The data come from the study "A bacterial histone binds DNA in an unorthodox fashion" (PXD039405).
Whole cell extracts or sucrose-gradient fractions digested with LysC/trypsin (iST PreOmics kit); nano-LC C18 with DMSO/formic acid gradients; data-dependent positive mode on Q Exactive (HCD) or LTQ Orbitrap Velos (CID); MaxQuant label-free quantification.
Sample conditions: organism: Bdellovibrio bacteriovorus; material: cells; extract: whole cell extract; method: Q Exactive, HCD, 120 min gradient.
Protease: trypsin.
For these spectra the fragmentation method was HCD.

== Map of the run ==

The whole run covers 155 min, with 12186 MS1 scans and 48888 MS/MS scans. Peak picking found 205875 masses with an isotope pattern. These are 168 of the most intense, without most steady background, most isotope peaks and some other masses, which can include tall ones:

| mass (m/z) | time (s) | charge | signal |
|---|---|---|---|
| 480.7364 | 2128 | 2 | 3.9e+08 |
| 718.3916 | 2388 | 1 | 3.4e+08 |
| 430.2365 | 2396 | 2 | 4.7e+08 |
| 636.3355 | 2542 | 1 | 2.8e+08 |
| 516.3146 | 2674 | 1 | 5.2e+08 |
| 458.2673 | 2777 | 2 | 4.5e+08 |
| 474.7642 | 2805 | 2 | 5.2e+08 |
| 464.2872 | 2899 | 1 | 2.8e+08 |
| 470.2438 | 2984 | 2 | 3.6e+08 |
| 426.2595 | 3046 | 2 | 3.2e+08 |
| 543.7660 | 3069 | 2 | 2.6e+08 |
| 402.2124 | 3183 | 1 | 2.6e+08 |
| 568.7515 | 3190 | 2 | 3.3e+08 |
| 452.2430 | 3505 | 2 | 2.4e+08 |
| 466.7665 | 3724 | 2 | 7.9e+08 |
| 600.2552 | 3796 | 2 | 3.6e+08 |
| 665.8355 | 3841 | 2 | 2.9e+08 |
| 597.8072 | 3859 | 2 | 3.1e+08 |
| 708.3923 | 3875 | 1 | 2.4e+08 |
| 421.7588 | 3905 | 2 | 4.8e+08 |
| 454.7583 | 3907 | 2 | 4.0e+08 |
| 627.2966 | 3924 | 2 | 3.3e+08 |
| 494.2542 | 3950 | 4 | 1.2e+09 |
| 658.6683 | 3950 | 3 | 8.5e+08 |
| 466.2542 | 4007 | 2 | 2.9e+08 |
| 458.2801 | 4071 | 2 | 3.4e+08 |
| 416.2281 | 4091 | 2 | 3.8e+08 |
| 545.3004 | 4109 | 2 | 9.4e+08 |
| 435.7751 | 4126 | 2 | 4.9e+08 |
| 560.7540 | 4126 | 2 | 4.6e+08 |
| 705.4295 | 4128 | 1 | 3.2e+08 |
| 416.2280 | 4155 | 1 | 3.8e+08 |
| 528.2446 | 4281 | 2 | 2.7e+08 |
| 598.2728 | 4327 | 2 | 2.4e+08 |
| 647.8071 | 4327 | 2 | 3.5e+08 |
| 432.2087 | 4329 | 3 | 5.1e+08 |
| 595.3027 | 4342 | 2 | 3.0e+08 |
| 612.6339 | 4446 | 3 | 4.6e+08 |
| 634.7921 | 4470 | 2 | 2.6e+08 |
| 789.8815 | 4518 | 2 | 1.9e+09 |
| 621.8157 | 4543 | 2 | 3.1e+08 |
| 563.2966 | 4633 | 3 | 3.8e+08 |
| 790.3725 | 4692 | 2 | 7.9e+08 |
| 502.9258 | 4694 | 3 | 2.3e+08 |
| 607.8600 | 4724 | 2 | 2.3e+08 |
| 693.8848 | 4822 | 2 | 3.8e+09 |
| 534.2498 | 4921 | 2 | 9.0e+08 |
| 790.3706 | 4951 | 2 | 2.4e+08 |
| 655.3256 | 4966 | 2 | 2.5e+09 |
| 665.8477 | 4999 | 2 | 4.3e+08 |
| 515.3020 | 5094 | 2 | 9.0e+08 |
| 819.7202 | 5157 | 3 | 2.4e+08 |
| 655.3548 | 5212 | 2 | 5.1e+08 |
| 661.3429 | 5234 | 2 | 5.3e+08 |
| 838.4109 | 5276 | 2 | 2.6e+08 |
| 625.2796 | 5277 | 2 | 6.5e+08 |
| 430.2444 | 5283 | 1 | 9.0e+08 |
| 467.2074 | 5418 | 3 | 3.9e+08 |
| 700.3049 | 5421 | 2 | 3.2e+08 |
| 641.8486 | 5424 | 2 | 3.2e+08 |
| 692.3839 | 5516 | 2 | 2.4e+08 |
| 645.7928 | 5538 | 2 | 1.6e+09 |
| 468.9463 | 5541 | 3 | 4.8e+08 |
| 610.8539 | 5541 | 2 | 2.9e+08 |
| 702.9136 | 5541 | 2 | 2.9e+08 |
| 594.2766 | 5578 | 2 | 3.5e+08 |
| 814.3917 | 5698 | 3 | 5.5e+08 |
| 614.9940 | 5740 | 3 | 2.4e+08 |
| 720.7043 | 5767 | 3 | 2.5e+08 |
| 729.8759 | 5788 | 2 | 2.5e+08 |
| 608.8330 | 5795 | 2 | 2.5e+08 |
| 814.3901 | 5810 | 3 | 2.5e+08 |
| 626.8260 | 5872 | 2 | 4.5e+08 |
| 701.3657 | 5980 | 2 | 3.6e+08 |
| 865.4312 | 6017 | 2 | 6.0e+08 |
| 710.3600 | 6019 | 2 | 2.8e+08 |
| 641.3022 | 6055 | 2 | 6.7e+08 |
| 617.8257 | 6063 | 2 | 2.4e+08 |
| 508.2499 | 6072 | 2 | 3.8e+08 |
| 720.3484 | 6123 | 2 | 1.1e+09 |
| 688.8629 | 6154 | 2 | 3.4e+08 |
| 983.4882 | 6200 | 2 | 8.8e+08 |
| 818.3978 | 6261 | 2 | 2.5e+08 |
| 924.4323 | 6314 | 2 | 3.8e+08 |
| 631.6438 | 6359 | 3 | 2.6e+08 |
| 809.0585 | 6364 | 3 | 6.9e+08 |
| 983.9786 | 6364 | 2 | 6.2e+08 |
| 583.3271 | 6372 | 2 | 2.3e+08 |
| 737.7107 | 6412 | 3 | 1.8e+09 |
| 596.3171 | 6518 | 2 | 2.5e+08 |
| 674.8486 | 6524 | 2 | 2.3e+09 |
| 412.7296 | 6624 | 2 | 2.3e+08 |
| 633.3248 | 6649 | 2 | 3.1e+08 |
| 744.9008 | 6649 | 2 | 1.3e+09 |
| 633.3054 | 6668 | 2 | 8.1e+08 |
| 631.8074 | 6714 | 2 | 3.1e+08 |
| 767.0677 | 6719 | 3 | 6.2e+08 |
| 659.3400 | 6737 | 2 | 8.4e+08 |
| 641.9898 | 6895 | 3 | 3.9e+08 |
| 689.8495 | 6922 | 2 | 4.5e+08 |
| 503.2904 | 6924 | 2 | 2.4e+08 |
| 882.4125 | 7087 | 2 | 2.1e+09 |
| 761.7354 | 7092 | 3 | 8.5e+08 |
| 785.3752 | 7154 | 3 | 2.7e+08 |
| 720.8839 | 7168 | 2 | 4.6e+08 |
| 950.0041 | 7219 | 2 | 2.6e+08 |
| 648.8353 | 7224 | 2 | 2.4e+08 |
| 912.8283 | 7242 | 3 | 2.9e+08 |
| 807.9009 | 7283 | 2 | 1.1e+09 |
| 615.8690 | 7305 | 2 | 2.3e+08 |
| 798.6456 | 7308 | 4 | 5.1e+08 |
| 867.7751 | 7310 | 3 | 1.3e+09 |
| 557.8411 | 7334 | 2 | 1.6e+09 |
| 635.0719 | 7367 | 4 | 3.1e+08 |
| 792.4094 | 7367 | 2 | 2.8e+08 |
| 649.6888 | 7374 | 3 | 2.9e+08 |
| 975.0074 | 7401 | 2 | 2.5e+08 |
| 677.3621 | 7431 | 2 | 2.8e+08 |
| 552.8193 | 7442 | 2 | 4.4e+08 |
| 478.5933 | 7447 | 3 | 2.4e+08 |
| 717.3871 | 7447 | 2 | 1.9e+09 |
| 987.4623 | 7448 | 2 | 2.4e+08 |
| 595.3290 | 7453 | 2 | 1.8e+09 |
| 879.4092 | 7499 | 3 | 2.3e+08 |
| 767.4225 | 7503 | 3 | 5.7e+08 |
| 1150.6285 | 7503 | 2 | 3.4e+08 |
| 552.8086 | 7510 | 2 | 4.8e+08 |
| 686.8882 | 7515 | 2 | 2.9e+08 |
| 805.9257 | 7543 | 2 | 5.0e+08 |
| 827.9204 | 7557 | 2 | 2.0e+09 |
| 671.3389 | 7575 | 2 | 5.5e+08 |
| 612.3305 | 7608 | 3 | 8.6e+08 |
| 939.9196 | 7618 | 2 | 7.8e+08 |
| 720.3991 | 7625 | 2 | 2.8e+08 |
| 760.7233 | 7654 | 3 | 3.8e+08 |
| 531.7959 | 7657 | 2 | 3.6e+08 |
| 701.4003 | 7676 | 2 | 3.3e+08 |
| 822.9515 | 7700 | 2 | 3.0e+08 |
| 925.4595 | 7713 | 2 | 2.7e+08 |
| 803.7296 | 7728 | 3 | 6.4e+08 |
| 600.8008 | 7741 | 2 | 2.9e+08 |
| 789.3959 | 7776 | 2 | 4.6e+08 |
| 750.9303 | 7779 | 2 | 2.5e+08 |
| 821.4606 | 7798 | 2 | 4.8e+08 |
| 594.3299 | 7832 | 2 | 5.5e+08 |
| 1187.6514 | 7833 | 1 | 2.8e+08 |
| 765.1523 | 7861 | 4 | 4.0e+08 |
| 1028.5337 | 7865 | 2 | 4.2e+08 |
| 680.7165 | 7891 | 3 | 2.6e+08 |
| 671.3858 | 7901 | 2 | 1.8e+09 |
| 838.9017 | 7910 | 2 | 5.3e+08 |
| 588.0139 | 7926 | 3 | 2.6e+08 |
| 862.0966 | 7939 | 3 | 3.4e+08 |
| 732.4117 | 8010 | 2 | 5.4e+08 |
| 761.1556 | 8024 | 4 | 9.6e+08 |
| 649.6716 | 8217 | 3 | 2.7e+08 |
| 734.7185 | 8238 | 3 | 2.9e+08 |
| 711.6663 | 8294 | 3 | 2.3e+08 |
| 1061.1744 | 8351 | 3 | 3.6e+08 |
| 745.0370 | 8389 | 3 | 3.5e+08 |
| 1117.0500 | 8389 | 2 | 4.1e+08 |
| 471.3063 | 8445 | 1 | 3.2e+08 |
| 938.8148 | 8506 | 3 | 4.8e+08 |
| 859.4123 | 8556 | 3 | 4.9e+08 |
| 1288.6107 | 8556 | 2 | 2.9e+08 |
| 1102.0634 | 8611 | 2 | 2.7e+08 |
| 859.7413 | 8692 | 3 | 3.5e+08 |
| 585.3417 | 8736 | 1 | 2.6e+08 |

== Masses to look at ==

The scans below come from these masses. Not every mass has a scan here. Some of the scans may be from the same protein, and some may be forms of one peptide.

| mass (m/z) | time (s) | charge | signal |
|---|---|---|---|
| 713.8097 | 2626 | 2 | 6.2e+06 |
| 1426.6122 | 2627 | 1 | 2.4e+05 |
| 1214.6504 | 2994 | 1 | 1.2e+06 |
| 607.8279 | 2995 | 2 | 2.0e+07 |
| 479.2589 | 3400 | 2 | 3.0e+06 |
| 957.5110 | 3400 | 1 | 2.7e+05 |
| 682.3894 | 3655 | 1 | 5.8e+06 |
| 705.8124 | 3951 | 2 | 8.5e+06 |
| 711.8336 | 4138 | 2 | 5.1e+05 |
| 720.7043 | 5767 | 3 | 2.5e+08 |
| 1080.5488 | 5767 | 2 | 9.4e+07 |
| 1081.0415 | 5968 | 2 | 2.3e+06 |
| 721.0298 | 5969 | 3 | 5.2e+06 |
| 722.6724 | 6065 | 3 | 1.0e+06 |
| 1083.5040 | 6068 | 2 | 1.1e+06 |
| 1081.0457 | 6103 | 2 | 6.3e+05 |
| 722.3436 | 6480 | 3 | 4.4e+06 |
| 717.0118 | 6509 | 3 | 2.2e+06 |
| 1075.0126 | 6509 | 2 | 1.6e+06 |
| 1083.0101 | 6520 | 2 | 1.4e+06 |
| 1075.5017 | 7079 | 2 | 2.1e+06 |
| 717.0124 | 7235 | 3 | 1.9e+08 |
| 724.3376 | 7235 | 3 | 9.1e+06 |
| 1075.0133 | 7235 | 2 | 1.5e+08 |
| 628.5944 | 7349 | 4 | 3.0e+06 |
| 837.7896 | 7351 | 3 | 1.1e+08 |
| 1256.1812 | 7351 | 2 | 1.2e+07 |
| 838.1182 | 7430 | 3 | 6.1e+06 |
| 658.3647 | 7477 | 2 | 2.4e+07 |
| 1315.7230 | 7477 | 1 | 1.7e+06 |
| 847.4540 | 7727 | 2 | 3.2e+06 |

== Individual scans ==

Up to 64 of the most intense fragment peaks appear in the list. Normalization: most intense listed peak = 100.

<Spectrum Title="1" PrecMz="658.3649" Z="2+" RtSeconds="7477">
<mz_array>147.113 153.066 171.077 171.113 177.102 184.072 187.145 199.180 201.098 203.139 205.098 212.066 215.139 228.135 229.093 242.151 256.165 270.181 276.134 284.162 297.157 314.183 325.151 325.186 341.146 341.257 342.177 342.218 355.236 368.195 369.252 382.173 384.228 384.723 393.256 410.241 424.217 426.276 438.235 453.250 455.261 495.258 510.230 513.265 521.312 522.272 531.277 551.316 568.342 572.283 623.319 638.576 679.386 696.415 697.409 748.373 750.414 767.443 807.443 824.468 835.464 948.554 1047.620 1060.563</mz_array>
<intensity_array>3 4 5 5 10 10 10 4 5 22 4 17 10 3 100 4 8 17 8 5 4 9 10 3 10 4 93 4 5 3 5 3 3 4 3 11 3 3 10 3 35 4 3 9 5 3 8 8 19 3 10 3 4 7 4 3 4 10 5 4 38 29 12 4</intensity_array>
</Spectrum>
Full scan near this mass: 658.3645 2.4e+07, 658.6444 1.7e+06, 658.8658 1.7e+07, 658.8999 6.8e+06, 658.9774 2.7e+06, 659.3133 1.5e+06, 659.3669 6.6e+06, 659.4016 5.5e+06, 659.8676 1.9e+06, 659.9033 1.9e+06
ID: NNILLQAGTSTLA (very high, 99%)
Protein: Flagellin (fliC5, Q6H8R3)
Peak labels:
203.139 y2+
748.373 y8+
229.093 b2+
342.177 b3+
455.261 b4+
568.342 b5+
696.415 b6+
767.443 b7+
824.468 b8+
531.277 y6-H2O+
212.066 b2-NH3+
325.151 b3-NH3+
438.235 b4-NH3+
551.316 b5-NH3+
679.386 b6-NH3+
750.414 b7-NH3+
807.443 b8-NH3+
201.098 a2+
314.183 a3+
187.145 int TL-CO
215.139 int TL
228.135 int NI
242.151 int LQ
355.236 int LLQ

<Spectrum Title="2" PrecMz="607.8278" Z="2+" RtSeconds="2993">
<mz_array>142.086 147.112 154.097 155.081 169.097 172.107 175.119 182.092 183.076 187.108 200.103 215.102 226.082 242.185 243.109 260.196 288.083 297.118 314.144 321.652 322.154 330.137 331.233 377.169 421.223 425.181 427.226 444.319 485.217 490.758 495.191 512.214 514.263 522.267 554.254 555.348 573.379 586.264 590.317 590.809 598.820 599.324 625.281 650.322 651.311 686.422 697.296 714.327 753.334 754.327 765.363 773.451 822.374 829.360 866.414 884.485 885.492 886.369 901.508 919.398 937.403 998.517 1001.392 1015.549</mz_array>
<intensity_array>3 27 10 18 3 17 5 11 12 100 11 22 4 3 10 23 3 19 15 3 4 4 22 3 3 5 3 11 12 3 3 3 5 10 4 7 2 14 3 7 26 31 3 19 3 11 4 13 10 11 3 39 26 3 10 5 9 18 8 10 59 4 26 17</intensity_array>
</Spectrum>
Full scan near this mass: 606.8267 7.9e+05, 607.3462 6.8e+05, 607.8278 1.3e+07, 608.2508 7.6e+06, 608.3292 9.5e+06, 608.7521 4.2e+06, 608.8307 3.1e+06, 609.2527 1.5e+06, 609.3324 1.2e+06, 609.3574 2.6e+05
ID: QANQSNQLALK (very high, 99%)
Protein: Flagellin (fliC5, Q6H8R3)
Peak labels:
147.112 y1+
260.196 y2+
331.233 y3+
444.319 y4+
686.422 y6+
773.451 y7+
901.508 y8+
1015.549 y9+
200.103 b2+
314.144 b3+
242.185 y2-H2O+
555.348 y5-NH3+
884.485 y8-NH3+
998.517 y9-NH3+
182.092 b2-H2O+
183.076 b2-NH3+
297.118 b3-NH3+
425.181 b4-NH3+
512.214 b5-NH3+
753.334 b7-H2O+
866.414 b8-H2O+
172.107 a2+
598.820 parent-H2O++
243.109 int NQ
330.137 int NQS
427.226 int NQLA
599.324 parent-H2O++ 13C

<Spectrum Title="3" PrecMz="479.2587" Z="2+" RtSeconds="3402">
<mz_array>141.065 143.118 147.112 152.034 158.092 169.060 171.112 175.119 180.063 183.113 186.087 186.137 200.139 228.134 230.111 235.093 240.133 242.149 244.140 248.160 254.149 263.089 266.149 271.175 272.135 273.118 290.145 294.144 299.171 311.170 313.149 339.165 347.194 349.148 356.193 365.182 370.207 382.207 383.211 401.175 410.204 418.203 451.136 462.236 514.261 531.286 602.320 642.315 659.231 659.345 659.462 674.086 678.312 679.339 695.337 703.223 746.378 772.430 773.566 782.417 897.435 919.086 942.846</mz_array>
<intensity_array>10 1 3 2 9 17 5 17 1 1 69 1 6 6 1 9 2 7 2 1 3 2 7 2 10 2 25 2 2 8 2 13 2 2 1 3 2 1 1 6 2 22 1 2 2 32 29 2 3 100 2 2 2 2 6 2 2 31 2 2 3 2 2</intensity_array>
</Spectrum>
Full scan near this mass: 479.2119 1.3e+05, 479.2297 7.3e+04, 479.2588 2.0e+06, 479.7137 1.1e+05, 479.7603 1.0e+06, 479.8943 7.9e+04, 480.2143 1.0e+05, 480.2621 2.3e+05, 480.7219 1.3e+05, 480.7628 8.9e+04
ID: ANLGALQN[Deamidated]R (very high, 99%)
Protein: Flagellin (fliC5, Q6H8R3)
Peak labels:
175.119 y1+
290.145 y2+
418.203 y3+
531.286 y4+
266.149 y4++
602.320 y5+
659.345 y6+
772.430 y7+
186.087 b2+
299.171 b3+
356.193 b4+
272.135 y2-H2O+
273.118 y2-NH3+
401.175 y3-NH3+
514.261 y4-NH3+
642.315 y6-NH3+
169.060 b2-NH3+
339.165 b4-NH3+
410.204 b5-NH3+
158.092 a2+
271.175 a3+
143.118 int LG-CO
171.112 int LG
200.139 int NL-CO
228.134 int NL
242.149 int LQ
370.207 int GALQ

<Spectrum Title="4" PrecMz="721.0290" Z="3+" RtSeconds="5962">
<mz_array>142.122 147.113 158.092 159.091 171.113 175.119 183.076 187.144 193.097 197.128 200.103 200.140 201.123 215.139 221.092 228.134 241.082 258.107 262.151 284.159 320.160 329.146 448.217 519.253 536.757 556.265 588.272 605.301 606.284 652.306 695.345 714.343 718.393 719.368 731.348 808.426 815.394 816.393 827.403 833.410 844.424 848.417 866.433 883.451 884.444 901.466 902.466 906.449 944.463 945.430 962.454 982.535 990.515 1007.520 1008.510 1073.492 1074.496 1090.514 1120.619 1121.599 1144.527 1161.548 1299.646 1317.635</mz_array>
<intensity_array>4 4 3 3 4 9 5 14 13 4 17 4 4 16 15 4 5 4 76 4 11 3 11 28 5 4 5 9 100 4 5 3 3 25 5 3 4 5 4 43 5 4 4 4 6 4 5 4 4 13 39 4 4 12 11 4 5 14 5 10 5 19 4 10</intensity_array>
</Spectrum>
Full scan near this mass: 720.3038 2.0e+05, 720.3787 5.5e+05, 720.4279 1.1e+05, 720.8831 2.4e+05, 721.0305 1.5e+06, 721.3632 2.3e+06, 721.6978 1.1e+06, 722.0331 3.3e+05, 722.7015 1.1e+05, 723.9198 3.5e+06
ID: LTSTVDNLGVAQENLSAAN[Deamidated]SR (very high, 99%)
Protein: Flagellin (fliC5, Q6H8R3)
Peak labels:
175.119 y1+
262.151 y2+
448.217 y4+
519.253 y5+
606.284 y6+
719.368 y7+
833.410 y8+
962.454 y9+
1090.514 y10+
1161.548 y11+
1317.635 y13+
215.139 b2+
901.466 b9+
158.092 y1-NH3+
588.272 y6-H2O+
815.394 y8-H2O+
945.430 y9-NH3+
1073.492 y10-NH3+
536.757 y10-H2O++
1144.527 y11-NH3+
197.128 b2-H2O+
284.159 b3-H2O+
883.451 b9-H2O+
884.444 b9-NH3+
187.144 a2+
171.113 int LG
200.103 int AQ
200.140 int NL-CO
201.123 int TV
228.134 int NL
258.107 int QE
329.146 int VDN
1074.496 y10-NH3+ 13C

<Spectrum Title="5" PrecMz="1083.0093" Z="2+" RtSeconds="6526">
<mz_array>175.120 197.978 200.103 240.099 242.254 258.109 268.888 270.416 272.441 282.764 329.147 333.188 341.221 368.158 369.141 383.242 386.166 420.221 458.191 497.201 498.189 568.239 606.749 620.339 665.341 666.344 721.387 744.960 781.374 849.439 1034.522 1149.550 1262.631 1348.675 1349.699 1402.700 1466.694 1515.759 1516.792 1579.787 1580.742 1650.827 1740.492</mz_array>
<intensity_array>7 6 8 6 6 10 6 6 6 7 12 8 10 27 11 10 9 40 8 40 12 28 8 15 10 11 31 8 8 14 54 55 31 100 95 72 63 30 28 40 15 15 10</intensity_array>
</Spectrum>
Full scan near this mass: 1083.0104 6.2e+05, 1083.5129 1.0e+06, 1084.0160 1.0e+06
ID: EGAQEALGM[Oxidation]LDNAQTSISGTR (very high, 99%)
Protein: Flagellin (fliC5, Q6H8R3)
Peak labels:
175.120 y1+
333.188 y3+
420.221 y4+
620.339 y6+
721.387 y7+
849.439 y8+
1034.522 y10+
1149.550 y11+
1262.631 y12+
1466.694 y14+
1579.787 y15+
1650.827 y16+
258.109 b3+
386.166 b4+
1402.700 y14-CH4SO+
240.099 b3-H2O+
368.158 b4-H2O+
369.141 b4-NH3+
497.201 b5-H2O+
498.189 b5-NH3+
568.239 b6-H2O+
200.103 int AQ
329.147 int AQE

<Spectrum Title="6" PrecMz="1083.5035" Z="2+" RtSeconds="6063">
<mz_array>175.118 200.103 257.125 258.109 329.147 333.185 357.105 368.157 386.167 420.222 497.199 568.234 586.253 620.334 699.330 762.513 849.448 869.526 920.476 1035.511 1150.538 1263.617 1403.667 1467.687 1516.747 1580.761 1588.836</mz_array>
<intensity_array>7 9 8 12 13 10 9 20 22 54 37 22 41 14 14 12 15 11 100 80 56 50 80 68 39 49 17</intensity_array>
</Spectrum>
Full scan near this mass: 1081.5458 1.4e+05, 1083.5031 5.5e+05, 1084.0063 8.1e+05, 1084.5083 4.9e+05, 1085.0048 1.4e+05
Relative to scan 5, this peptide measures about 0.99 Da heavier. Shared peaks include scan 5's b3+, b4+, y1+, y3+, y4+, y6+ and y8+. Shifted by that mass: scan 5's y10+ to 1035.511, y11+ to 1150.538, y12+ to 1263.617, y14+ to 1467.687, y15+ to 1580.761.
ID: EGAQEALGM[Oxidation]LDN[Deamidated]AQTSISGTR (very high, 99%)
Protein: Flagellin (fliC5, Q6H8R3)
Peak labels:
175.118 y1+
333.185 y3+
420.222 y4+
620.334 y6+
849.448 y8+
920.476 y9+
1035.511 y10+
1150.538 y11+
1263.617 y12+
1467.687 y14+
1580.761 y15+
258.109 b3+
386.167 b4+
586.253 b6+
699.330 b7+
368.157 b4-H2O+
497.199 b5-H2O+
568.234 b6-H2O+
200.103 int AQ
257.125 int GAQ
329.147 int AQE

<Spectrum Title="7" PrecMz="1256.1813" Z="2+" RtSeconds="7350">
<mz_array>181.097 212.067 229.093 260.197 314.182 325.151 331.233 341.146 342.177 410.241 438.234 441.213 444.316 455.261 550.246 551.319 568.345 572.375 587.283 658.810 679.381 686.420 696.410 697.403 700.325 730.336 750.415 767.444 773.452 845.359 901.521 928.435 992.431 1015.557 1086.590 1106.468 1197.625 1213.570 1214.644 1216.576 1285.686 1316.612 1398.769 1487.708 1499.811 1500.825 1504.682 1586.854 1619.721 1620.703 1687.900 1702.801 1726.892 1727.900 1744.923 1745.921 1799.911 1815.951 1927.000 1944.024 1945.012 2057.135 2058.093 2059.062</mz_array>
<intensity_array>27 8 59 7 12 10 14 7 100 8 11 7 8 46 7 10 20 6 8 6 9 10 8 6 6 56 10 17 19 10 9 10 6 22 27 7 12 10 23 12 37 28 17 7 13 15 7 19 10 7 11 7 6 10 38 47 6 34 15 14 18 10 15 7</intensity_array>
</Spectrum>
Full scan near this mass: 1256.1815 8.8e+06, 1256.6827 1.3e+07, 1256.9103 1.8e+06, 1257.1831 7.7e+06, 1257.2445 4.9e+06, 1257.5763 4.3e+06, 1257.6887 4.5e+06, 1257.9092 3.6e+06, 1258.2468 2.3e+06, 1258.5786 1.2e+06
Relative to scan 1, the neutral mass is about 1195.63 Da heavier. Recurring here: scan 1's b2+, b3+, b4+, b5+, b6+ and b7+. Moved by the same mass: scan 1's y2+ to 1398.769 (y13+ here), y8+ to 1944.024 (y19+ here).
ID: NNILLQAGTSTLAQANQSNQLALK (very high, 99%)
Protein: Flagellin (fliC5, Q6H8R3)
Peak labels:
260.197 y2+
331.233 y3+
444.316 y4+
572.375 y5+
686.420 y6+
773.452 y7+
901.521 y8+
1015.557 y9+
1086.590 y10+
1214.644 y11+
1285.686 y12+
1398.769 y13+
1499.811 y14+
750.415 y14++
1586.854 y15+
1687.900 y16+
1744.923 y17+
1815.951 y18+
1944.024 y19+
229.093 b2+
342.177 b3+
455.261 b4+
568.345 b5+
696.410 b6+
767.444 b7+
1197.625 y11-NH3+
1726.892 y17-H2O+
1727.900 y17-NH3+
1927.000 y19-NH3+
212.067 b2-NH3+
325.151 b3-NH3+
438.234 b4-NH3+
551.319 b5-NH3+
679.381 b6-NH3+
314.182 a3+
1500.825 y14+ 13C
1745.921 y17+ 13C
1945.012 y19+ 13C

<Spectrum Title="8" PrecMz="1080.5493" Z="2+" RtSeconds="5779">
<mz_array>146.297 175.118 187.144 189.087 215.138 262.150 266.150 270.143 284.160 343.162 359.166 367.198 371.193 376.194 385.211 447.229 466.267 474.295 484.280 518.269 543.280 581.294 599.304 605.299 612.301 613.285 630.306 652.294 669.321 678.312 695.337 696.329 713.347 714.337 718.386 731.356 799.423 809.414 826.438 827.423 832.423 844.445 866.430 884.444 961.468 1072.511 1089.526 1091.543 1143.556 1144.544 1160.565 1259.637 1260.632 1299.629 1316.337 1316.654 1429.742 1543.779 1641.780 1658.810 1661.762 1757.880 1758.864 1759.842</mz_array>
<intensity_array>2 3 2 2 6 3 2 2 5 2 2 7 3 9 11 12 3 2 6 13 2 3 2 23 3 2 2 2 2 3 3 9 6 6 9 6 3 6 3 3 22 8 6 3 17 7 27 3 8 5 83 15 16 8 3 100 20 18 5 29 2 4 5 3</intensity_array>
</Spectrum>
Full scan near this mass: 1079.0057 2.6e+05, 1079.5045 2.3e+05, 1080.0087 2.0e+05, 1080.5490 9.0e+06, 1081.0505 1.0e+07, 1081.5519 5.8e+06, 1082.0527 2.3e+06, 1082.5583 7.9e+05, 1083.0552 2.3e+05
Relative to scan 4, the neutral mass is about 0.98 Da lighter. Recurring here: that scan's b2+, y1+ and y2+. Moved by the same mass: scan 4's y4+ to 447.229, y5+ to 518.269, y6+ to 605.299, y7+ to 718.386, y8+ to 832.423.
ID: LTSTVDNLGVAQENLSAANSR (very high, 99%)
Protein: Flagellin (fliC5, Q6H8R3)
Peak labels:
175.118 y1+
262.150 y2+
376.194 y3+
447.229 y4+
518.269 y5+
605.299 y6+
718.386 y7+
832.423 y8+
961.468 y9+
1089.526 y10+
1160.565 y11+
1259.637 y12+
1316.654 y13+
1429.742 y14+
1543.779 y15+
1658.810 y16+
1757.880 y17+
215.138 b2+
731.356 b7+
844.445 b8+
359.166 y3-NH3+
1072.511 y10-NH3+
1299.629 y13-NH3+
1641.780 y16-NH3+
284.160 b3-H2O+
385.211 b4-H2O+
484.280 b5-H2O+
599.304 b6-H2O+
713.347 b7-H2O+
714.337 b7-NH3+
826.438 b8-H2O+
827.423 b8-NH3+
884.444 b9-NH3+
187.144 a2+
189.087 int TS
343.162 int DNL
1260.632 y12+ 13C

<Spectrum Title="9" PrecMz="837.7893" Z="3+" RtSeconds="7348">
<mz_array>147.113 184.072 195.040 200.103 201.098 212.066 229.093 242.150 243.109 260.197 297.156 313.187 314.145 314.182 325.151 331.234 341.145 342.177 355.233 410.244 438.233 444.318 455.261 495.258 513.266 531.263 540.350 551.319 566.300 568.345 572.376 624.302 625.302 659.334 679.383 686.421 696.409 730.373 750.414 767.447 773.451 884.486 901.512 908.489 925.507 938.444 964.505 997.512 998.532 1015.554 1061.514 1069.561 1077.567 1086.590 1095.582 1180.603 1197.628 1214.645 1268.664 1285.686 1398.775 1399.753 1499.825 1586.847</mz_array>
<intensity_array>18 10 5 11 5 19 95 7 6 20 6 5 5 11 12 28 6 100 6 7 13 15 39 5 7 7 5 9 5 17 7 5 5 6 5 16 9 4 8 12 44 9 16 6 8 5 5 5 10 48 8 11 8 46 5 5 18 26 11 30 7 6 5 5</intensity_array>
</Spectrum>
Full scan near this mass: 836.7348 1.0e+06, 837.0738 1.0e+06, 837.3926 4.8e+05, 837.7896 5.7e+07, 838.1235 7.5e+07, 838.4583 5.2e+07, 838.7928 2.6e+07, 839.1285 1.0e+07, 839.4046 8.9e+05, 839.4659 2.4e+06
The same neutral mass as scan 7, at another charge and at about the same time. Shared peaks include that scan's y9+, y10+, y11+, y12+, y13+, y14+, y14++ and y15+.
ID: NNILLQAGTSTLAQANQSNQLALK (very high, 99%)
Protein: Flagellin (fliC5, Q6H8R3)
Peak labels:
147.113 y1+
260.197 y2+
331.234 y3+
444.318 y4+
572.376 y5+
686.421 y6+
773.451 y7+
901.512 y8+
1015.554 y9+
1086.590 y10+
1214.645 y11+
1285.686 y12+
1398.775 y13+
1499.825 y14+
750.414 y14++
1586.847 y15+
908.489 y18++
229.093 b2+
342.177 b3+
455.261 b4+
568.345 b5+
696.409 b6+
767.447 b7+
925.507 b9+
884.486 y8-NH3+
998.532 y9-NH3+
1069.561 y10-NH3+
1197.628 y11-NH3+
1268.664 y12-NH3+
212.066 b2-NH3+
325.151 b3-NH3+
438.233 b4-NH3+
551.319 b5-NH3+
679.383 b6-NH3+
1095.582 b11-H2O+
201.098 a2+
314.182 a3+
540.350 a5+
200.103 int QA
242.150 int LQ
243.109 int NQ
313.187 int LQA
314.145 int QAN
355.233 int LLQ

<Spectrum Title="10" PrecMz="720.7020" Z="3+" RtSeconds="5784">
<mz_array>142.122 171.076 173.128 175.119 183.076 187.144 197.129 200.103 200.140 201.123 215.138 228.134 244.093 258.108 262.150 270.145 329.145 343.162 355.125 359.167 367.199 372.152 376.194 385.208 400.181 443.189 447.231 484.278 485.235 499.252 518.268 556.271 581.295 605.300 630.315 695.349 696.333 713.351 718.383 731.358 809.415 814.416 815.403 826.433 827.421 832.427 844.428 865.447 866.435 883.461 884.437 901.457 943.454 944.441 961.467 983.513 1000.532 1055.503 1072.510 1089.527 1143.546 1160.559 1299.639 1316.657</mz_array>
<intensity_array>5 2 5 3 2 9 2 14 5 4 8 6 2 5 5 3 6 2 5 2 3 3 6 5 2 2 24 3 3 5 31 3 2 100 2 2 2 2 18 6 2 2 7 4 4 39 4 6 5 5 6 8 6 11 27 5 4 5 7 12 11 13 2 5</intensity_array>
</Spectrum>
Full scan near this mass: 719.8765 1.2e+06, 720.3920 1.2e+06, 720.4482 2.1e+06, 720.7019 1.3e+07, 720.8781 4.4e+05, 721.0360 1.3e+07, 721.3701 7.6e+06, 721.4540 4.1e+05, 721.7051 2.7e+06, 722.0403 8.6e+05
The same neutral mass as scan 8, at another charge and at about the same time. The peaks in common include that scan's y5+, y6+, y7+, y8+, y9+, y10+, y11+ and y13+.
ID: LTSTVDNLGVAQENLSAANSR (very high, 99%)
Protein: Flagellin (fliC5, Q6H8R3)
Peak labels:
175.119 y1+
262.150 y2+
376.194 y3+
447.231 y4+
518.268 y5+
605.300 y6+
718.383 y7+
832.427 y8+
961.467 y9+
1089.527 y10+
1160.559 y11+
630.315 y12++
1316.657 y13+
215.138 b2+
731.358 b7+
844.428 b8+
901.457 b9+
1000.532 b10+
359.167 y3-NH3+
814.416 y8-H2O+
815.403 y8-NH3+
943.454 y9-H2O+
944.441 y9-NH3+
1072.510 y10-NH3+
1143.546 y11-NH3+
1299.639 y13-NH3+
197.129 b2-H2O+
385.208 b4-H2O+
484.278 b5-H2O+
713.351 b7-H2O+
826.433 b8-H2O+
827.421 b8-NH3+
883.461 b9-H2O+
884.437 b9-NH3+
983.513 b10-NH3+
187.144 a2+
173.128 int TV-CO
200.103 int AQ
200.140 int NL-CO
201.123 int TV
228.134 int NL
244.093 int EN
258.108 int QE
329.145 int VDN
343.162 int DNL
372.152 int QEN
400.181 int DNLG
443.189 int AQEN
485.235 int QENL

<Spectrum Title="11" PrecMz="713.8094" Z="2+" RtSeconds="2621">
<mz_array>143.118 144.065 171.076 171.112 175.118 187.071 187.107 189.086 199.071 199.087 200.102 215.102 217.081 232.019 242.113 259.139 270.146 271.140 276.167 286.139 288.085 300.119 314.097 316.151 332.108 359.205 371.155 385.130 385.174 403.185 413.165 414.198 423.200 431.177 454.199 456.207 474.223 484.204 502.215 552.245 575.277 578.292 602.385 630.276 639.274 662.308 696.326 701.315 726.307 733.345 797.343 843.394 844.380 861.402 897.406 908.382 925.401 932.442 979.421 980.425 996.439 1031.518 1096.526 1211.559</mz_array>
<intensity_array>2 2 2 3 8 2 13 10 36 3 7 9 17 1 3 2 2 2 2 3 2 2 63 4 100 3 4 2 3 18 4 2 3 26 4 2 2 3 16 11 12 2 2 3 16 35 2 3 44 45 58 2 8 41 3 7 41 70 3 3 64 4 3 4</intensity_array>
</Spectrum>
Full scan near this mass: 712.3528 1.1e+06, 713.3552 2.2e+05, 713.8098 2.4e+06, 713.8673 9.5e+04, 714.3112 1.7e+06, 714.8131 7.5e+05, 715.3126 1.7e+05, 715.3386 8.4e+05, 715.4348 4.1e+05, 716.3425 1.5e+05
ID: DTDVAQASSEM[Oxidation]TR (very high, 99%)
Protein: Flagellin (fliC5, Q6H8R3)
Peak labels:
175.118 y1+
276.167 y2+
423.200 y3+
552.245 y4+
639.274 y5+
726.307 y6+
797.343 y7+
925.401 y8+
996.439 y9+
217.081 b2+
332.108 b3+
431.177 b4+
502.215 b5+
630.276 b6+
701.315 b7+
259.139 y2-NH3+
359.205 y3-CH4SO+
575.277 y5-CH4SO+
662.308 y6-CH4SO+
733.345 y7-CH4SO+
861.402 y8-CH4SO+
908.382 y8-NH3+
454.199 y8-H2O++
932.442 y9-CH4SO+
979.421 y9-NH3+
199.071 b2-H2O+
314.097 b3-H2O+
413.165 b4-H2O+
484.204 b5-H2O+
189.086 a2+
143.118 int VA-CO
171.112 int VA
187.107 int DV-CO
200.102 int AQ
215.102 int DV
271.140 int AQA
286.139 int DVA
316.151 int TDV
414.198 int DVAQ
980.425 y9-NH3+ 13C

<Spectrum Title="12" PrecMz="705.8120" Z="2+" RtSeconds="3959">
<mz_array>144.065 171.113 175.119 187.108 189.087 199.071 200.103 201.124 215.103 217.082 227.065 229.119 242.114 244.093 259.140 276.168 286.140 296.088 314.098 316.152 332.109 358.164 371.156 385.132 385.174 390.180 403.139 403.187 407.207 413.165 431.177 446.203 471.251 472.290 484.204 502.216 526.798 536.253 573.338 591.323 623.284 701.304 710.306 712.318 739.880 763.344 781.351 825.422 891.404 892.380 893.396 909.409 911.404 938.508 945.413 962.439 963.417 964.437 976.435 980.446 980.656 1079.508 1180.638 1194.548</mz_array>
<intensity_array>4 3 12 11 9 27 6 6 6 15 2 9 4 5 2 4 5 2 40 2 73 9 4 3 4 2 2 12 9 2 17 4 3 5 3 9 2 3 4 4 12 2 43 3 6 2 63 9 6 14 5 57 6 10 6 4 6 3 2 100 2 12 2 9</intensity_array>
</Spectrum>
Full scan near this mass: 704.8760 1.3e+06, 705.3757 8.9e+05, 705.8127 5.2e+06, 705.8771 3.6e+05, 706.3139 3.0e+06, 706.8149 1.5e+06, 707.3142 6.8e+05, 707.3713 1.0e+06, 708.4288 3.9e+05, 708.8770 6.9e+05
Relative to scan 11, this peptide measures about 15.99 Da lighter. Shared peaks include scan 11's b2+, b3+, b4+, b5+, b7+, y1+ and y2+. Shifted by that mass: scan 11's y3+ to 407.207, y4+ to 536.253, y5+ to 623.284, y6+ to 710.306, y7+ to 781.351.
ID: DTDVAQASSEMTR (very high, 99%)
Protein: Flagellin (fliC5, Q6H8R3)
Peak labels:
175.119 y1+
276.168 y2+
407.207 y3+
536.253 y4+
623.284 y5+
710.306 y6+
781.351 y7+
909.409 y8+
980.446 y9+
1079.508 y10+
1194.548 y11+
217.082 b2+
332.109 b3+
431.177 b4+
502.216 b5+
701.304 b7+
259.140 y2-NH3+
390.180 y3-NH3+
763.344 y7-H2O+
891.404 y8-H2O+
892.380 y8-NH3+
446.203 y8-H2O++
962.439 y9-H2O+
963.417 y9-NH3+
199.071 b2-H2O+
314.098 b3-H2O+
413.165 b4-H2O+
484.204 b5-H2O+
189.087 a2+
171.113 int VA
187.108 int DV-CO
200.103 int AQ
215.103 int DV
286.140 int DVA
316.152 int TDV

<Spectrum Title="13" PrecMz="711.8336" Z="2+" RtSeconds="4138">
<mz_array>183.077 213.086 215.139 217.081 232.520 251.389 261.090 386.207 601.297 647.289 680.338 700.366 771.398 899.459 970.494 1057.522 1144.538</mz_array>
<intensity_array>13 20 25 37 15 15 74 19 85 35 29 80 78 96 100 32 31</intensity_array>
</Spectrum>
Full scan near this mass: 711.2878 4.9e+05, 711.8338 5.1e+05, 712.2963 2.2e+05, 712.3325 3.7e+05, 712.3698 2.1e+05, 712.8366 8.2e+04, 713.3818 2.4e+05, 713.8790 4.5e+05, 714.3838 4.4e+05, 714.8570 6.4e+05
ID: IRDTDVAQASSEM (very high, 99%)
Protein: Flagellin (fliC5, Q6H8R3)
Peak labels:
601.297 b5+
700.366 b6+
771.398 b7+
386.207 b7++
899.459 b8+
970.494 b9+
1057.522 b10+
1144.538 b11+
261.090 y2-H2O+
217.081 int DT

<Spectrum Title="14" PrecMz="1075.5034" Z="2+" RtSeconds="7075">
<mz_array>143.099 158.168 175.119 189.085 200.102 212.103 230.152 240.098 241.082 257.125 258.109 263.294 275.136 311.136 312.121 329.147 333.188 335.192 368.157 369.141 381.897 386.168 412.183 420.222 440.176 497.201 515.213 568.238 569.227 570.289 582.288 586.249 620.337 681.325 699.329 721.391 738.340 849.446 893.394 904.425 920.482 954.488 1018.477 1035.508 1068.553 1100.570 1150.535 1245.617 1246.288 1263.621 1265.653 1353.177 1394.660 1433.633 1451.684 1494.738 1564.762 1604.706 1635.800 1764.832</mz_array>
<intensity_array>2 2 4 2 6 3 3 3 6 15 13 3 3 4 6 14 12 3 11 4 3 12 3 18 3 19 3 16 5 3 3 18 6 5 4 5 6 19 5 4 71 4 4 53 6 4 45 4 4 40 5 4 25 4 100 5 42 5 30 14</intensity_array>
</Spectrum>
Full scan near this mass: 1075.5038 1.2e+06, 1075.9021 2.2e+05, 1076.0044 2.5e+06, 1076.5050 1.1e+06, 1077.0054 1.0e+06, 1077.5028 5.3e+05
Compared with scan 6, this peptide measures about 16.00 Da lighter. Shared peaks include that scan's y3+, y4+, y6+, y8+, y9+, y10+, y11+ and y12+. Moved by the same mass: that scan's y14+ to 1451.684, y15+ to 1564.762.
ID: EGAQEALGMLDN[Deamidated]AQTSISGTR (very high, 99%)
Protein: Flagellin (fliC5, Q6H8R3)
Peak labels:
175.119 y1+
333.188 y3+
420.222 y4+
620.337 y6+
721.391 y7+
849.446 y8+
920.482 y9+
1035.508 y10+
1150.535 y11+
1263.621 y12+
1394.660 y13+
1451.684 y14+
1564.762 y15+
1635.800 y16+
1764.832 y17+
258.109 b3+
386.168 b4+
515.213 b5+
586.249 b6+
699.329 b7+
1018.477 y10-NH3+
1245.617 y12-H2O+
240.098 b3-H2O+
368.157 b4-H2O+
369.141 b4-NH3+
497.201 b5-H2O+
568.238 b6-H2O+
569.227 b6-NH3+
681.325 b7-H2O+
738.340 b8-H2O+
189.085 int TS
200.102 int AQ
257.125 int GAQ
311.136 int AQE-H2O
329.147 int AQE

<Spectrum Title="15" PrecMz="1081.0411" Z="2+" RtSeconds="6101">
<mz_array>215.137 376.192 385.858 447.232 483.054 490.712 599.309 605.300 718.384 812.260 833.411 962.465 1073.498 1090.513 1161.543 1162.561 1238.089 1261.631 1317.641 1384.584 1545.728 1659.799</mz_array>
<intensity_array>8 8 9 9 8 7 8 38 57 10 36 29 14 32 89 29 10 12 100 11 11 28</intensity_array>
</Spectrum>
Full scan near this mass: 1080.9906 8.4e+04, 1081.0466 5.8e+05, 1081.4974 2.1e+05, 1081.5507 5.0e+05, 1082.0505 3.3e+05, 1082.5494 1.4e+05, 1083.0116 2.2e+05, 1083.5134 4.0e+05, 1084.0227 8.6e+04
Same neutral mass as scan 4, at another charge, but 2 min later. A modification may sit on another residue here, which would move the fragments between the two sites. Recurring here: scan 4's b2+, y8+, y9+, y10+, y11+ and y13+.
ID: LTSTVDNLGVAQEN[Deamidated]LSAANSR (very high, 99%)
Protein: Flagellin (fliC5, Q6H8R3)
Peak labels:
376.192 y3+
447.232 y4+
605.300 y6+
718.384 y7+
833.411 y8+
962.465 y9+
1090.513 y10+
1161.543 y11+
1317.641 y13+
1659.799 y16+
215.137 b2+
1073.498 y10-NH3+
599.309 b6-H2O+

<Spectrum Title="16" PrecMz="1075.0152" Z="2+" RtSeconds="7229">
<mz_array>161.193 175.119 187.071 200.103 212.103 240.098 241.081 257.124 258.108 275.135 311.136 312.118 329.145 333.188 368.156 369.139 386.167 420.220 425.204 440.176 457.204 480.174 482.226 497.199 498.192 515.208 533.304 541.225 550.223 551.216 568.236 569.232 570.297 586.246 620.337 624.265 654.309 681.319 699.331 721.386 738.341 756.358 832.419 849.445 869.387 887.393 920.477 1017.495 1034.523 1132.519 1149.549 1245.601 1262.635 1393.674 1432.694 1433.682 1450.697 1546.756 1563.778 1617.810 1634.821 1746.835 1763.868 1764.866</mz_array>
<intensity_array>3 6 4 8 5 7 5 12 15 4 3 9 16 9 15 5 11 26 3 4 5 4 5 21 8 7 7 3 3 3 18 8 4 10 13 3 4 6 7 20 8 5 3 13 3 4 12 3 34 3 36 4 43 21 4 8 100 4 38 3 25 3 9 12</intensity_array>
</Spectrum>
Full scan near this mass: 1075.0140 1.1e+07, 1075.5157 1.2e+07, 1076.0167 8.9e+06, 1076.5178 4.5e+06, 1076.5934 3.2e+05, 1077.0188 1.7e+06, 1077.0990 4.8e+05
Compared with scan 14, this peptide measures about 0.98 Da lighter. The peaks in common include that scan's b7+, y1+, y3+, y4+, y6+, y7+, y8+ and y9+. Moved by the same mass: scan 14's y10+ to 1034.523, y11+ to 1149.549, y12+ to 1262.635, y13+ to 1393.674, y14+ to 1450.697.
ID: EGAQEALGMLDNAQTSISGTR (very high, 99%)
Protein: Flagellin (fliC5, Q6H8R3)
Peak labels:
175.119 y1+
333.188 y3+
420.220 y4+
533.304 y5+
620.337 y6+
721.386 y7+
849.445 y8+
920.477 y9+
1034.523 y10+
1149.549 y11+
1262.635 y12+
1393.674 y13+
1450.697 y14+
1563.778 y15+
1634.821 y16+
1763.868 y17+
187.071 b2+
258.108 b3+
386.167 b4+
515.208 b5+
586.246 b6+
699.331 b7+
756.358 b8+
887.393 b9+
832.419 y8-NH3+
1017.495 y10-NH3+
1132.519 y11-NH3+
1245.601 y12-NH3+
1432.694 y14-H2O+
1433.682 y14-NH3+
1546.756 y15-NH3+
1746.835 y17-NH3+
240.098 b3-H2O+
368.156 b4-H2O+
369.139 b4-NH3+
497.199 b5-H2O+
568.236 b6-H2O+
681.319 b7-H2O+
738.341 b8-H2O+
869.387 b9-H2O+
200.103 int AQ
257.124 int GAQ
311.136 int AQE-H2O
329.145 int AQE
1764.866 y17+ 13C

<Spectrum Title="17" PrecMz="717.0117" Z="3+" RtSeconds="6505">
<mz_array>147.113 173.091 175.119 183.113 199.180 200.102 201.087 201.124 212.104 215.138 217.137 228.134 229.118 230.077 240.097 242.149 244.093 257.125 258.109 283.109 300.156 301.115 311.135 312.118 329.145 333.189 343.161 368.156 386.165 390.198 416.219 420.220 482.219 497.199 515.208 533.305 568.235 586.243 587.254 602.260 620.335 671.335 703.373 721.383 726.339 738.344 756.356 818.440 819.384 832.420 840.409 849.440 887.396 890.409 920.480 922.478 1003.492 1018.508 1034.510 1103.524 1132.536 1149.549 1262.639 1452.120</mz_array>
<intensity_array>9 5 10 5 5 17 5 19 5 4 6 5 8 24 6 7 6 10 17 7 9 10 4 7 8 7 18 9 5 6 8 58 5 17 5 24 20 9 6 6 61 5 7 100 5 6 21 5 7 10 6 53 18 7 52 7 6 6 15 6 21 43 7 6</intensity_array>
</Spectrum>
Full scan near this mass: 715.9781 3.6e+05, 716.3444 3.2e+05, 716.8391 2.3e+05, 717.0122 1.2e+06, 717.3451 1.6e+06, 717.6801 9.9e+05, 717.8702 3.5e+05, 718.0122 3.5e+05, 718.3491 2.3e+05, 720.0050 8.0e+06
Same neutral mass as scan 16, in a different charge state, but 12 min earlier. Shared peaks include that scan's y5+, y6+, y7+, y8+, y9+, y10+, y11+ and y12+.
ID: EGAQEALGMLDNAQTSISGTR (very high, 99%)
Protein: Flagellin (fliC5, Q6H8R3)
Peak labels:
175.119 y1+
333.189 y3+
420.220 y4+
533.305 y5+
620.335 y6+
721.383 y7+
849.440 y8+
920.480 y9+
1034.510 y10+
1149.549 y11+
1262.639 y12+
258.109 b3+
386.165 b4+
515.208 b5+
586.243 b6+
756.356 b8+
887.396 b9+
703.373 y7-H2O+
832.420 y8-NH3+
416.219 y8-H2O++
1132.536 y11-NH3+
240.097 b3-H2O+
368.156 b4-H2O+
497.199 b5-H2O+
568.235 b6-H2O+
738.344 b8-H2O+
173.091 int EA-CO
183.113 int SI-H2O
200.102 int AQ
201.087 int EA
201.124 int SI
229.118 int LD
230.077 int DN
242.149 int ALG
257.125 int GAQ
301.115 int DNA
311.135 int AQE-H2O
329.145 int AQE
343.161 int LDN

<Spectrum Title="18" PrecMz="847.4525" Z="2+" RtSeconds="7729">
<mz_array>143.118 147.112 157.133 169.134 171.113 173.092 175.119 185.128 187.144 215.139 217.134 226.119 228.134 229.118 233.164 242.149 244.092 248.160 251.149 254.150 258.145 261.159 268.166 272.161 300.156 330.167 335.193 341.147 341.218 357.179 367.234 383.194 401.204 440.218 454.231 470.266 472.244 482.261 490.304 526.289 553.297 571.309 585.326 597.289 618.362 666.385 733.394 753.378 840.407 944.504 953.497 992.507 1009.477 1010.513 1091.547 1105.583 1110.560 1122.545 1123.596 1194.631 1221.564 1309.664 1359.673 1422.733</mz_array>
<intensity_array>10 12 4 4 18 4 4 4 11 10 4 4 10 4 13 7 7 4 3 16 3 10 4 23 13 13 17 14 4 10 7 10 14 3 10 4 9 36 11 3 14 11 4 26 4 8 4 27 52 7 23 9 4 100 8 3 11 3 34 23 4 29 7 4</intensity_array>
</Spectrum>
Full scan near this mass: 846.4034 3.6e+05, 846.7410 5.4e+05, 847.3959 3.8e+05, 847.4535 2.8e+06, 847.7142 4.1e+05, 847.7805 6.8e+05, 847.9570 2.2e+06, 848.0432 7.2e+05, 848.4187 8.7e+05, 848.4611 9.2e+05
ID: VATLDALGLSGVDFSTK (very high, 99%)
Protein: Flagellin (fliC5, Q6H8R3)
Peak labels:
147.112 y1+
248.160 y2+
335.193 y3+
482.261 y4+
597.289 y5+
753.378 y7+
840.407 y8+
953.497 y9+
1010.513 y10+
1123.596 y11+
1194.631 y12+
1309.664 y13+
171.113 b2+
272.161 b3+
571.309 b6+
992.507 y10-H2O+
1105.583 y11-H2O+
254.150 b3-H2O+
367.234 b4-H2O+
553.297 b6-H2O+
666.385 b7-H2O+
143.118 a2+
157.133 int AL-CO
173.092 int AT
185.128 int AL
187.144 int TL-CO
215.139 int TL
229.118 int LD
242.149 int ALG
258.145 int GLS
300.156 int LDA
330.167 int TLD
357.179 int DALG
401.204 int ATLD

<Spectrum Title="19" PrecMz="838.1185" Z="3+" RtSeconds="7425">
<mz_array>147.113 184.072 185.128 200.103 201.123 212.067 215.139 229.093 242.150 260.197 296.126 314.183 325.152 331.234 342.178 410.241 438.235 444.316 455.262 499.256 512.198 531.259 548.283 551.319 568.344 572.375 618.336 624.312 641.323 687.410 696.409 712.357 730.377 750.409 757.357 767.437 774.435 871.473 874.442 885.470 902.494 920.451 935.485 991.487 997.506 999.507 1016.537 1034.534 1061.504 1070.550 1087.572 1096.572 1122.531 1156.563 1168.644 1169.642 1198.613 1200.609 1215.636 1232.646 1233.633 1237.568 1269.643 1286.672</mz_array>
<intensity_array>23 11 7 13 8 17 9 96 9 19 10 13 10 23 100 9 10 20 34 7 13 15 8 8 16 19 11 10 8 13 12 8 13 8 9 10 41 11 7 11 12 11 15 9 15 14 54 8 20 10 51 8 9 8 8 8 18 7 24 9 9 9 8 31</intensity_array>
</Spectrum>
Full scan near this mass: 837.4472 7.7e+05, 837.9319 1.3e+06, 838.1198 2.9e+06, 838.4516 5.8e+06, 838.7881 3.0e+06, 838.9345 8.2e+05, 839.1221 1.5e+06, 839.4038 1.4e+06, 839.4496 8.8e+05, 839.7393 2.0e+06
Relative to scan 7, the neutral mass is about 0.99 Da heavier. Recurring here: scan 7's b4+, b5+, b6+, b7+, y2+, y3+, y4+ and y5+. Shifted by that mass: that scan's y6+ to 687.410, y7+ to 774.435, y8+ to 902.494, y9+ to 1016.537, y10+ to 1087.572.
ID: NNILLQAGTSTLAQANQSN[Deamidated]QLALK (very high, 98%)
Protein: Flagellin (fliC5, Q6H8R3)
Peak labels:
147.113 y1+
260.197 y2+
331.234 y3+
444.316 y4+
572.375 y5+
687.410 y6+
774.435 y7+
902.494 y8+
1016.537 y9+
1087.572 y10+
1215.636 y11+
1286.672 y12+
229.093 b2+
342.178 b3+
455.262 b4+
568.344 b5+
696.409 b6+
767.437 b7+
885.470 y8-NH3+
999.507 y9-NH3+
1070.550 y10-NH3+
1198.613 y11-NH3+
1269.643 y12-NH3+
212.067 b2-NH3+
325.152 b3-NH3+
438.235 b4-NH3+
551.319 b5-NH3+
750.409 b7-NH3+
1096.572 b11-NH3+
314.183 a3+
185.128 int LA
200.103 int QA
215.139 int TL
242.150 int LQ

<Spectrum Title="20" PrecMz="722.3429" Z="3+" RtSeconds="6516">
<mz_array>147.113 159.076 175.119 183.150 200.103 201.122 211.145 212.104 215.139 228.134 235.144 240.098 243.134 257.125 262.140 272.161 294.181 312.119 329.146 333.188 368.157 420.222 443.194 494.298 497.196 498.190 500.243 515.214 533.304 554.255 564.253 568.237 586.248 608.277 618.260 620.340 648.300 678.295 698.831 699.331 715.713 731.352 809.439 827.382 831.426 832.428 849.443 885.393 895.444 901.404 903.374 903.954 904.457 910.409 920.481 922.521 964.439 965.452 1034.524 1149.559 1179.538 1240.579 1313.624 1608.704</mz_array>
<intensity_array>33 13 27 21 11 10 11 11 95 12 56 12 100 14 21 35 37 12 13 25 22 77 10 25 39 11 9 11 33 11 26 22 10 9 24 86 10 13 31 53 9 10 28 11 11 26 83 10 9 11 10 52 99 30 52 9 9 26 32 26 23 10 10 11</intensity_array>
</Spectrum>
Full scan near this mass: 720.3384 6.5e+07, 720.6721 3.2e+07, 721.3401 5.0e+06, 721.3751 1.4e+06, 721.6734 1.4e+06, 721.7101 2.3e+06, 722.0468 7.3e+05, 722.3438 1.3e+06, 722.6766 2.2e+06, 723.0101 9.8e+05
Same neutral mass as scan 5, in a different charge state and at about the same time. Shared peaks include that scan's y1+, y3+, y4+, y6+, y8+, y10+ and y11+.
ID: EGAQEALGM[Oxidation]LDNAQTSISGTR (very high, 99%)
Protein: Flagellin (fliC5, Q6H8R3)
Peak labels:
175.119 y1+
333.188 y3+
420.222 y4+
533.304 y5+
620.340 y6+
849.443 y8+
920.481 y9+
1034.524 y10+
1149.559 y11+
515.214 b5+
586.248 b6+
699.331 b7+
831.426 y8-H2O+
832.428 y8-NH3+
240.098 b3-H2O+
368.157 b4-H2O+
497.196 b5-H2O+
498.190 b5-NH3+
568.237 b6-H2O+
159.076 a2+
200.103 int AQ
201.122 int SI
257.125 int GAQ
329.146 int AQE

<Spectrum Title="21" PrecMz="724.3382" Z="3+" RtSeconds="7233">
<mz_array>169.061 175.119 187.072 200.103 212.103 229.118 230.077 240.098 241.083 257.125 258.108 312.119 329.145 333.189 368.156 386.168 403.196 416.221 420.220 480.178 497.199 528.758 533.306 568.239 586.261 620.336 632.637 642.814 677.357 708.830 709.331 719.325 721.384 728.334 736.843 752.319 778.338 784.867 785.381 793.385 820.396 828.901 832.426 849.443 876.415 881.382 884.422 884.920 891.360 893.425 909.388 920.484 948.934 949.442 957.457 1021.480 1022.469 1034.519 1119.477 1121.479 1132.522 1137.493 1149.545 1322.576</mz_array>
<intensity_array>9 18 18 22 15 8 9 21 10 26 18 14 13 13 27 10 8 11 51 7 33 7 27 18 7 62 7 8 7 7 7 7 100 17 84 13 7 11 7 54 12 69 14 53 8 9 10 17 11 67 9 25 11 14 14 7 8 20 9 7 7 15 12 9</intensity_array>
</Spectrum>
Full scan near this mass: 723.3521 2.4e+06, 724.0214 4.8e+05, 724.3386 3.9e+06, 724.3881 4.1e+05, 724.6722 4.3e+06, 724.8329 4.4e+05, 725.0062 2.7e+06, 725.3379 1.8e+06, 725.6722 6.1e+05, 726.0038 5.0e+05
ID: no confident match

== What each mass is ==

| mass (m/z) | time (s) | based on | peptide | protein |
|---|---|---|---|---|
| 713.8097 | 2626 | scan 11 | DTDVAQASSEM[Oxidation]TR | fliC5 |
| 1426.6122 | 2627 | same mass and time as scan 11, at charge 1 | DTDVAQASSEM[Oxidation]TR | fliC5 |
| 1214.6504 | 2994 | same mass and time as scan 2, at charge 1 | QANQSNQLALK | fliC5 |
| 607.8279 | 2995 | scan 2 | QANQSNQLALK | fliC5 |
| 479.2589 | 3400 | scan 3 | ANLGALQN[Deamidated]R | fliC5 |
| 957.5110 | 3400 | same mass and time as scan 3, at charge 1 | ANLGALQN[Deamidated]R | fliC5 |
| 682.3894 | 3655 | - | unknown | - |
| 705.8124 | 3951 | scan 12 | DTDVAQASSEMTR | fliC5 |
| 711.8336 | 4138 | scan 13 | IRDTDVAQASSEM | fliC5 |
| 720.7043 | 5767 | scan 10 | LTSTVDNLGVAQENLSAANSR | fliC5 |
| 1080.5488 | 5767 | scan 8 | LTSTVDNLGVAQENLSAANSR | fliC5 |
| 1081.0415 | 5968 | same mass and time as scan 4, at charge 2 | LTSTVDNLGVAQENLSAAN[Deamidated]SR | fliC5 |
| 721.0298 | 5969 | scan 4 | LTSTVDNLGVAQENLSAAN[Deamidated]SR | fliC5 |
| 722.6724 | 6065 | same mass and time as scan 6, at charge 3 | EGAQEALGM[Oxidation]LDN[Deamidated]AQTSISGTR | fliC5 |
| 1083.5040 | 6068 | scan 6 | EGAQEALGM[Oxidation]LDN[Deamidated]AQTSISGTR | fliC5 |
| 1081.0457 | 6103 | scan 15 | LTSTVDNLGVAQEN[Deamidated]LSAANSR | fliC5 |
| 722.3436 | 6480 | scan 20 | EGAQEALGM[Oxidation]LDNAQTSISGTR | fliC5 |
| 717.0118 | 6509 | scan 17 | EGAQEALGMLDNAQTSISGTR | fliC5 |
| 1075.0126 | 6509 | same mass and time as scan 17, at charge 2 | EGAQEALGMLDNAQTSISGTR | fliC5 |
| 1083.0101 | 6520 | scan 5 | EGAQEALGM[Oxidation]LDNAQTSISGTR | fliC5 |
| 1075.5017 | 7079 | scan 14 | EGAQEALGMLDN[Deamidated]AQTSISGTR | fliC5 |
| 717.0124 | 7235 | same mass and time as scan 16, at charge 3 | EGAQEALGMLDNAQTSISGTR | fliC5 |
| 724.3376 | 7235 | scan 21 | unknown | - |
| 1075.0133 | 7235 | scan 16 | EGAQEALGMLDNAQTSISGTR | fliC5 |
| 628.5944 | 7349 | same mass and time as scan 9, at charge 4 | NNILLQAGTSTLAQANQSNQLALK | fliC5 |
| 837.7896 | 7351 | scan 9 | NNILLQAGTSTLAQANQSNQLALK | fliC5 |
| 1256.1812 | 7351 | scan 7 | NNILLQAGTSTLAQANQSNQLALK | fliC5 |
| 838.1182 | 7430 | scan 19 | NNILLQAGTSTLAQANQSN[Deamidated]QLALK | fliC5 |
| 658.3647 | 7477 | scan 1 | NNILLQAGTSTLA | fliC5 |
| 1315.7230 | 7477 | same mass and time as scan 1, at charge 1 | NNILLQAGTSTLA | fliC5 |
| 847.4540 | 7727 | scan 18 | VATLDALGLSGVDFSTK | fliC5 |

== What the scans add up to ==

- Scans 1, 2, 3, 4, 5, 6, 7, 8, 9, 10, 11, 12, 13, 14, 15, 16, 17, 18, 19 and 20: 9 peptides of Flagellin (fliC5, Q6H8R3). These scans cover residues 168-274 of its 277 residues.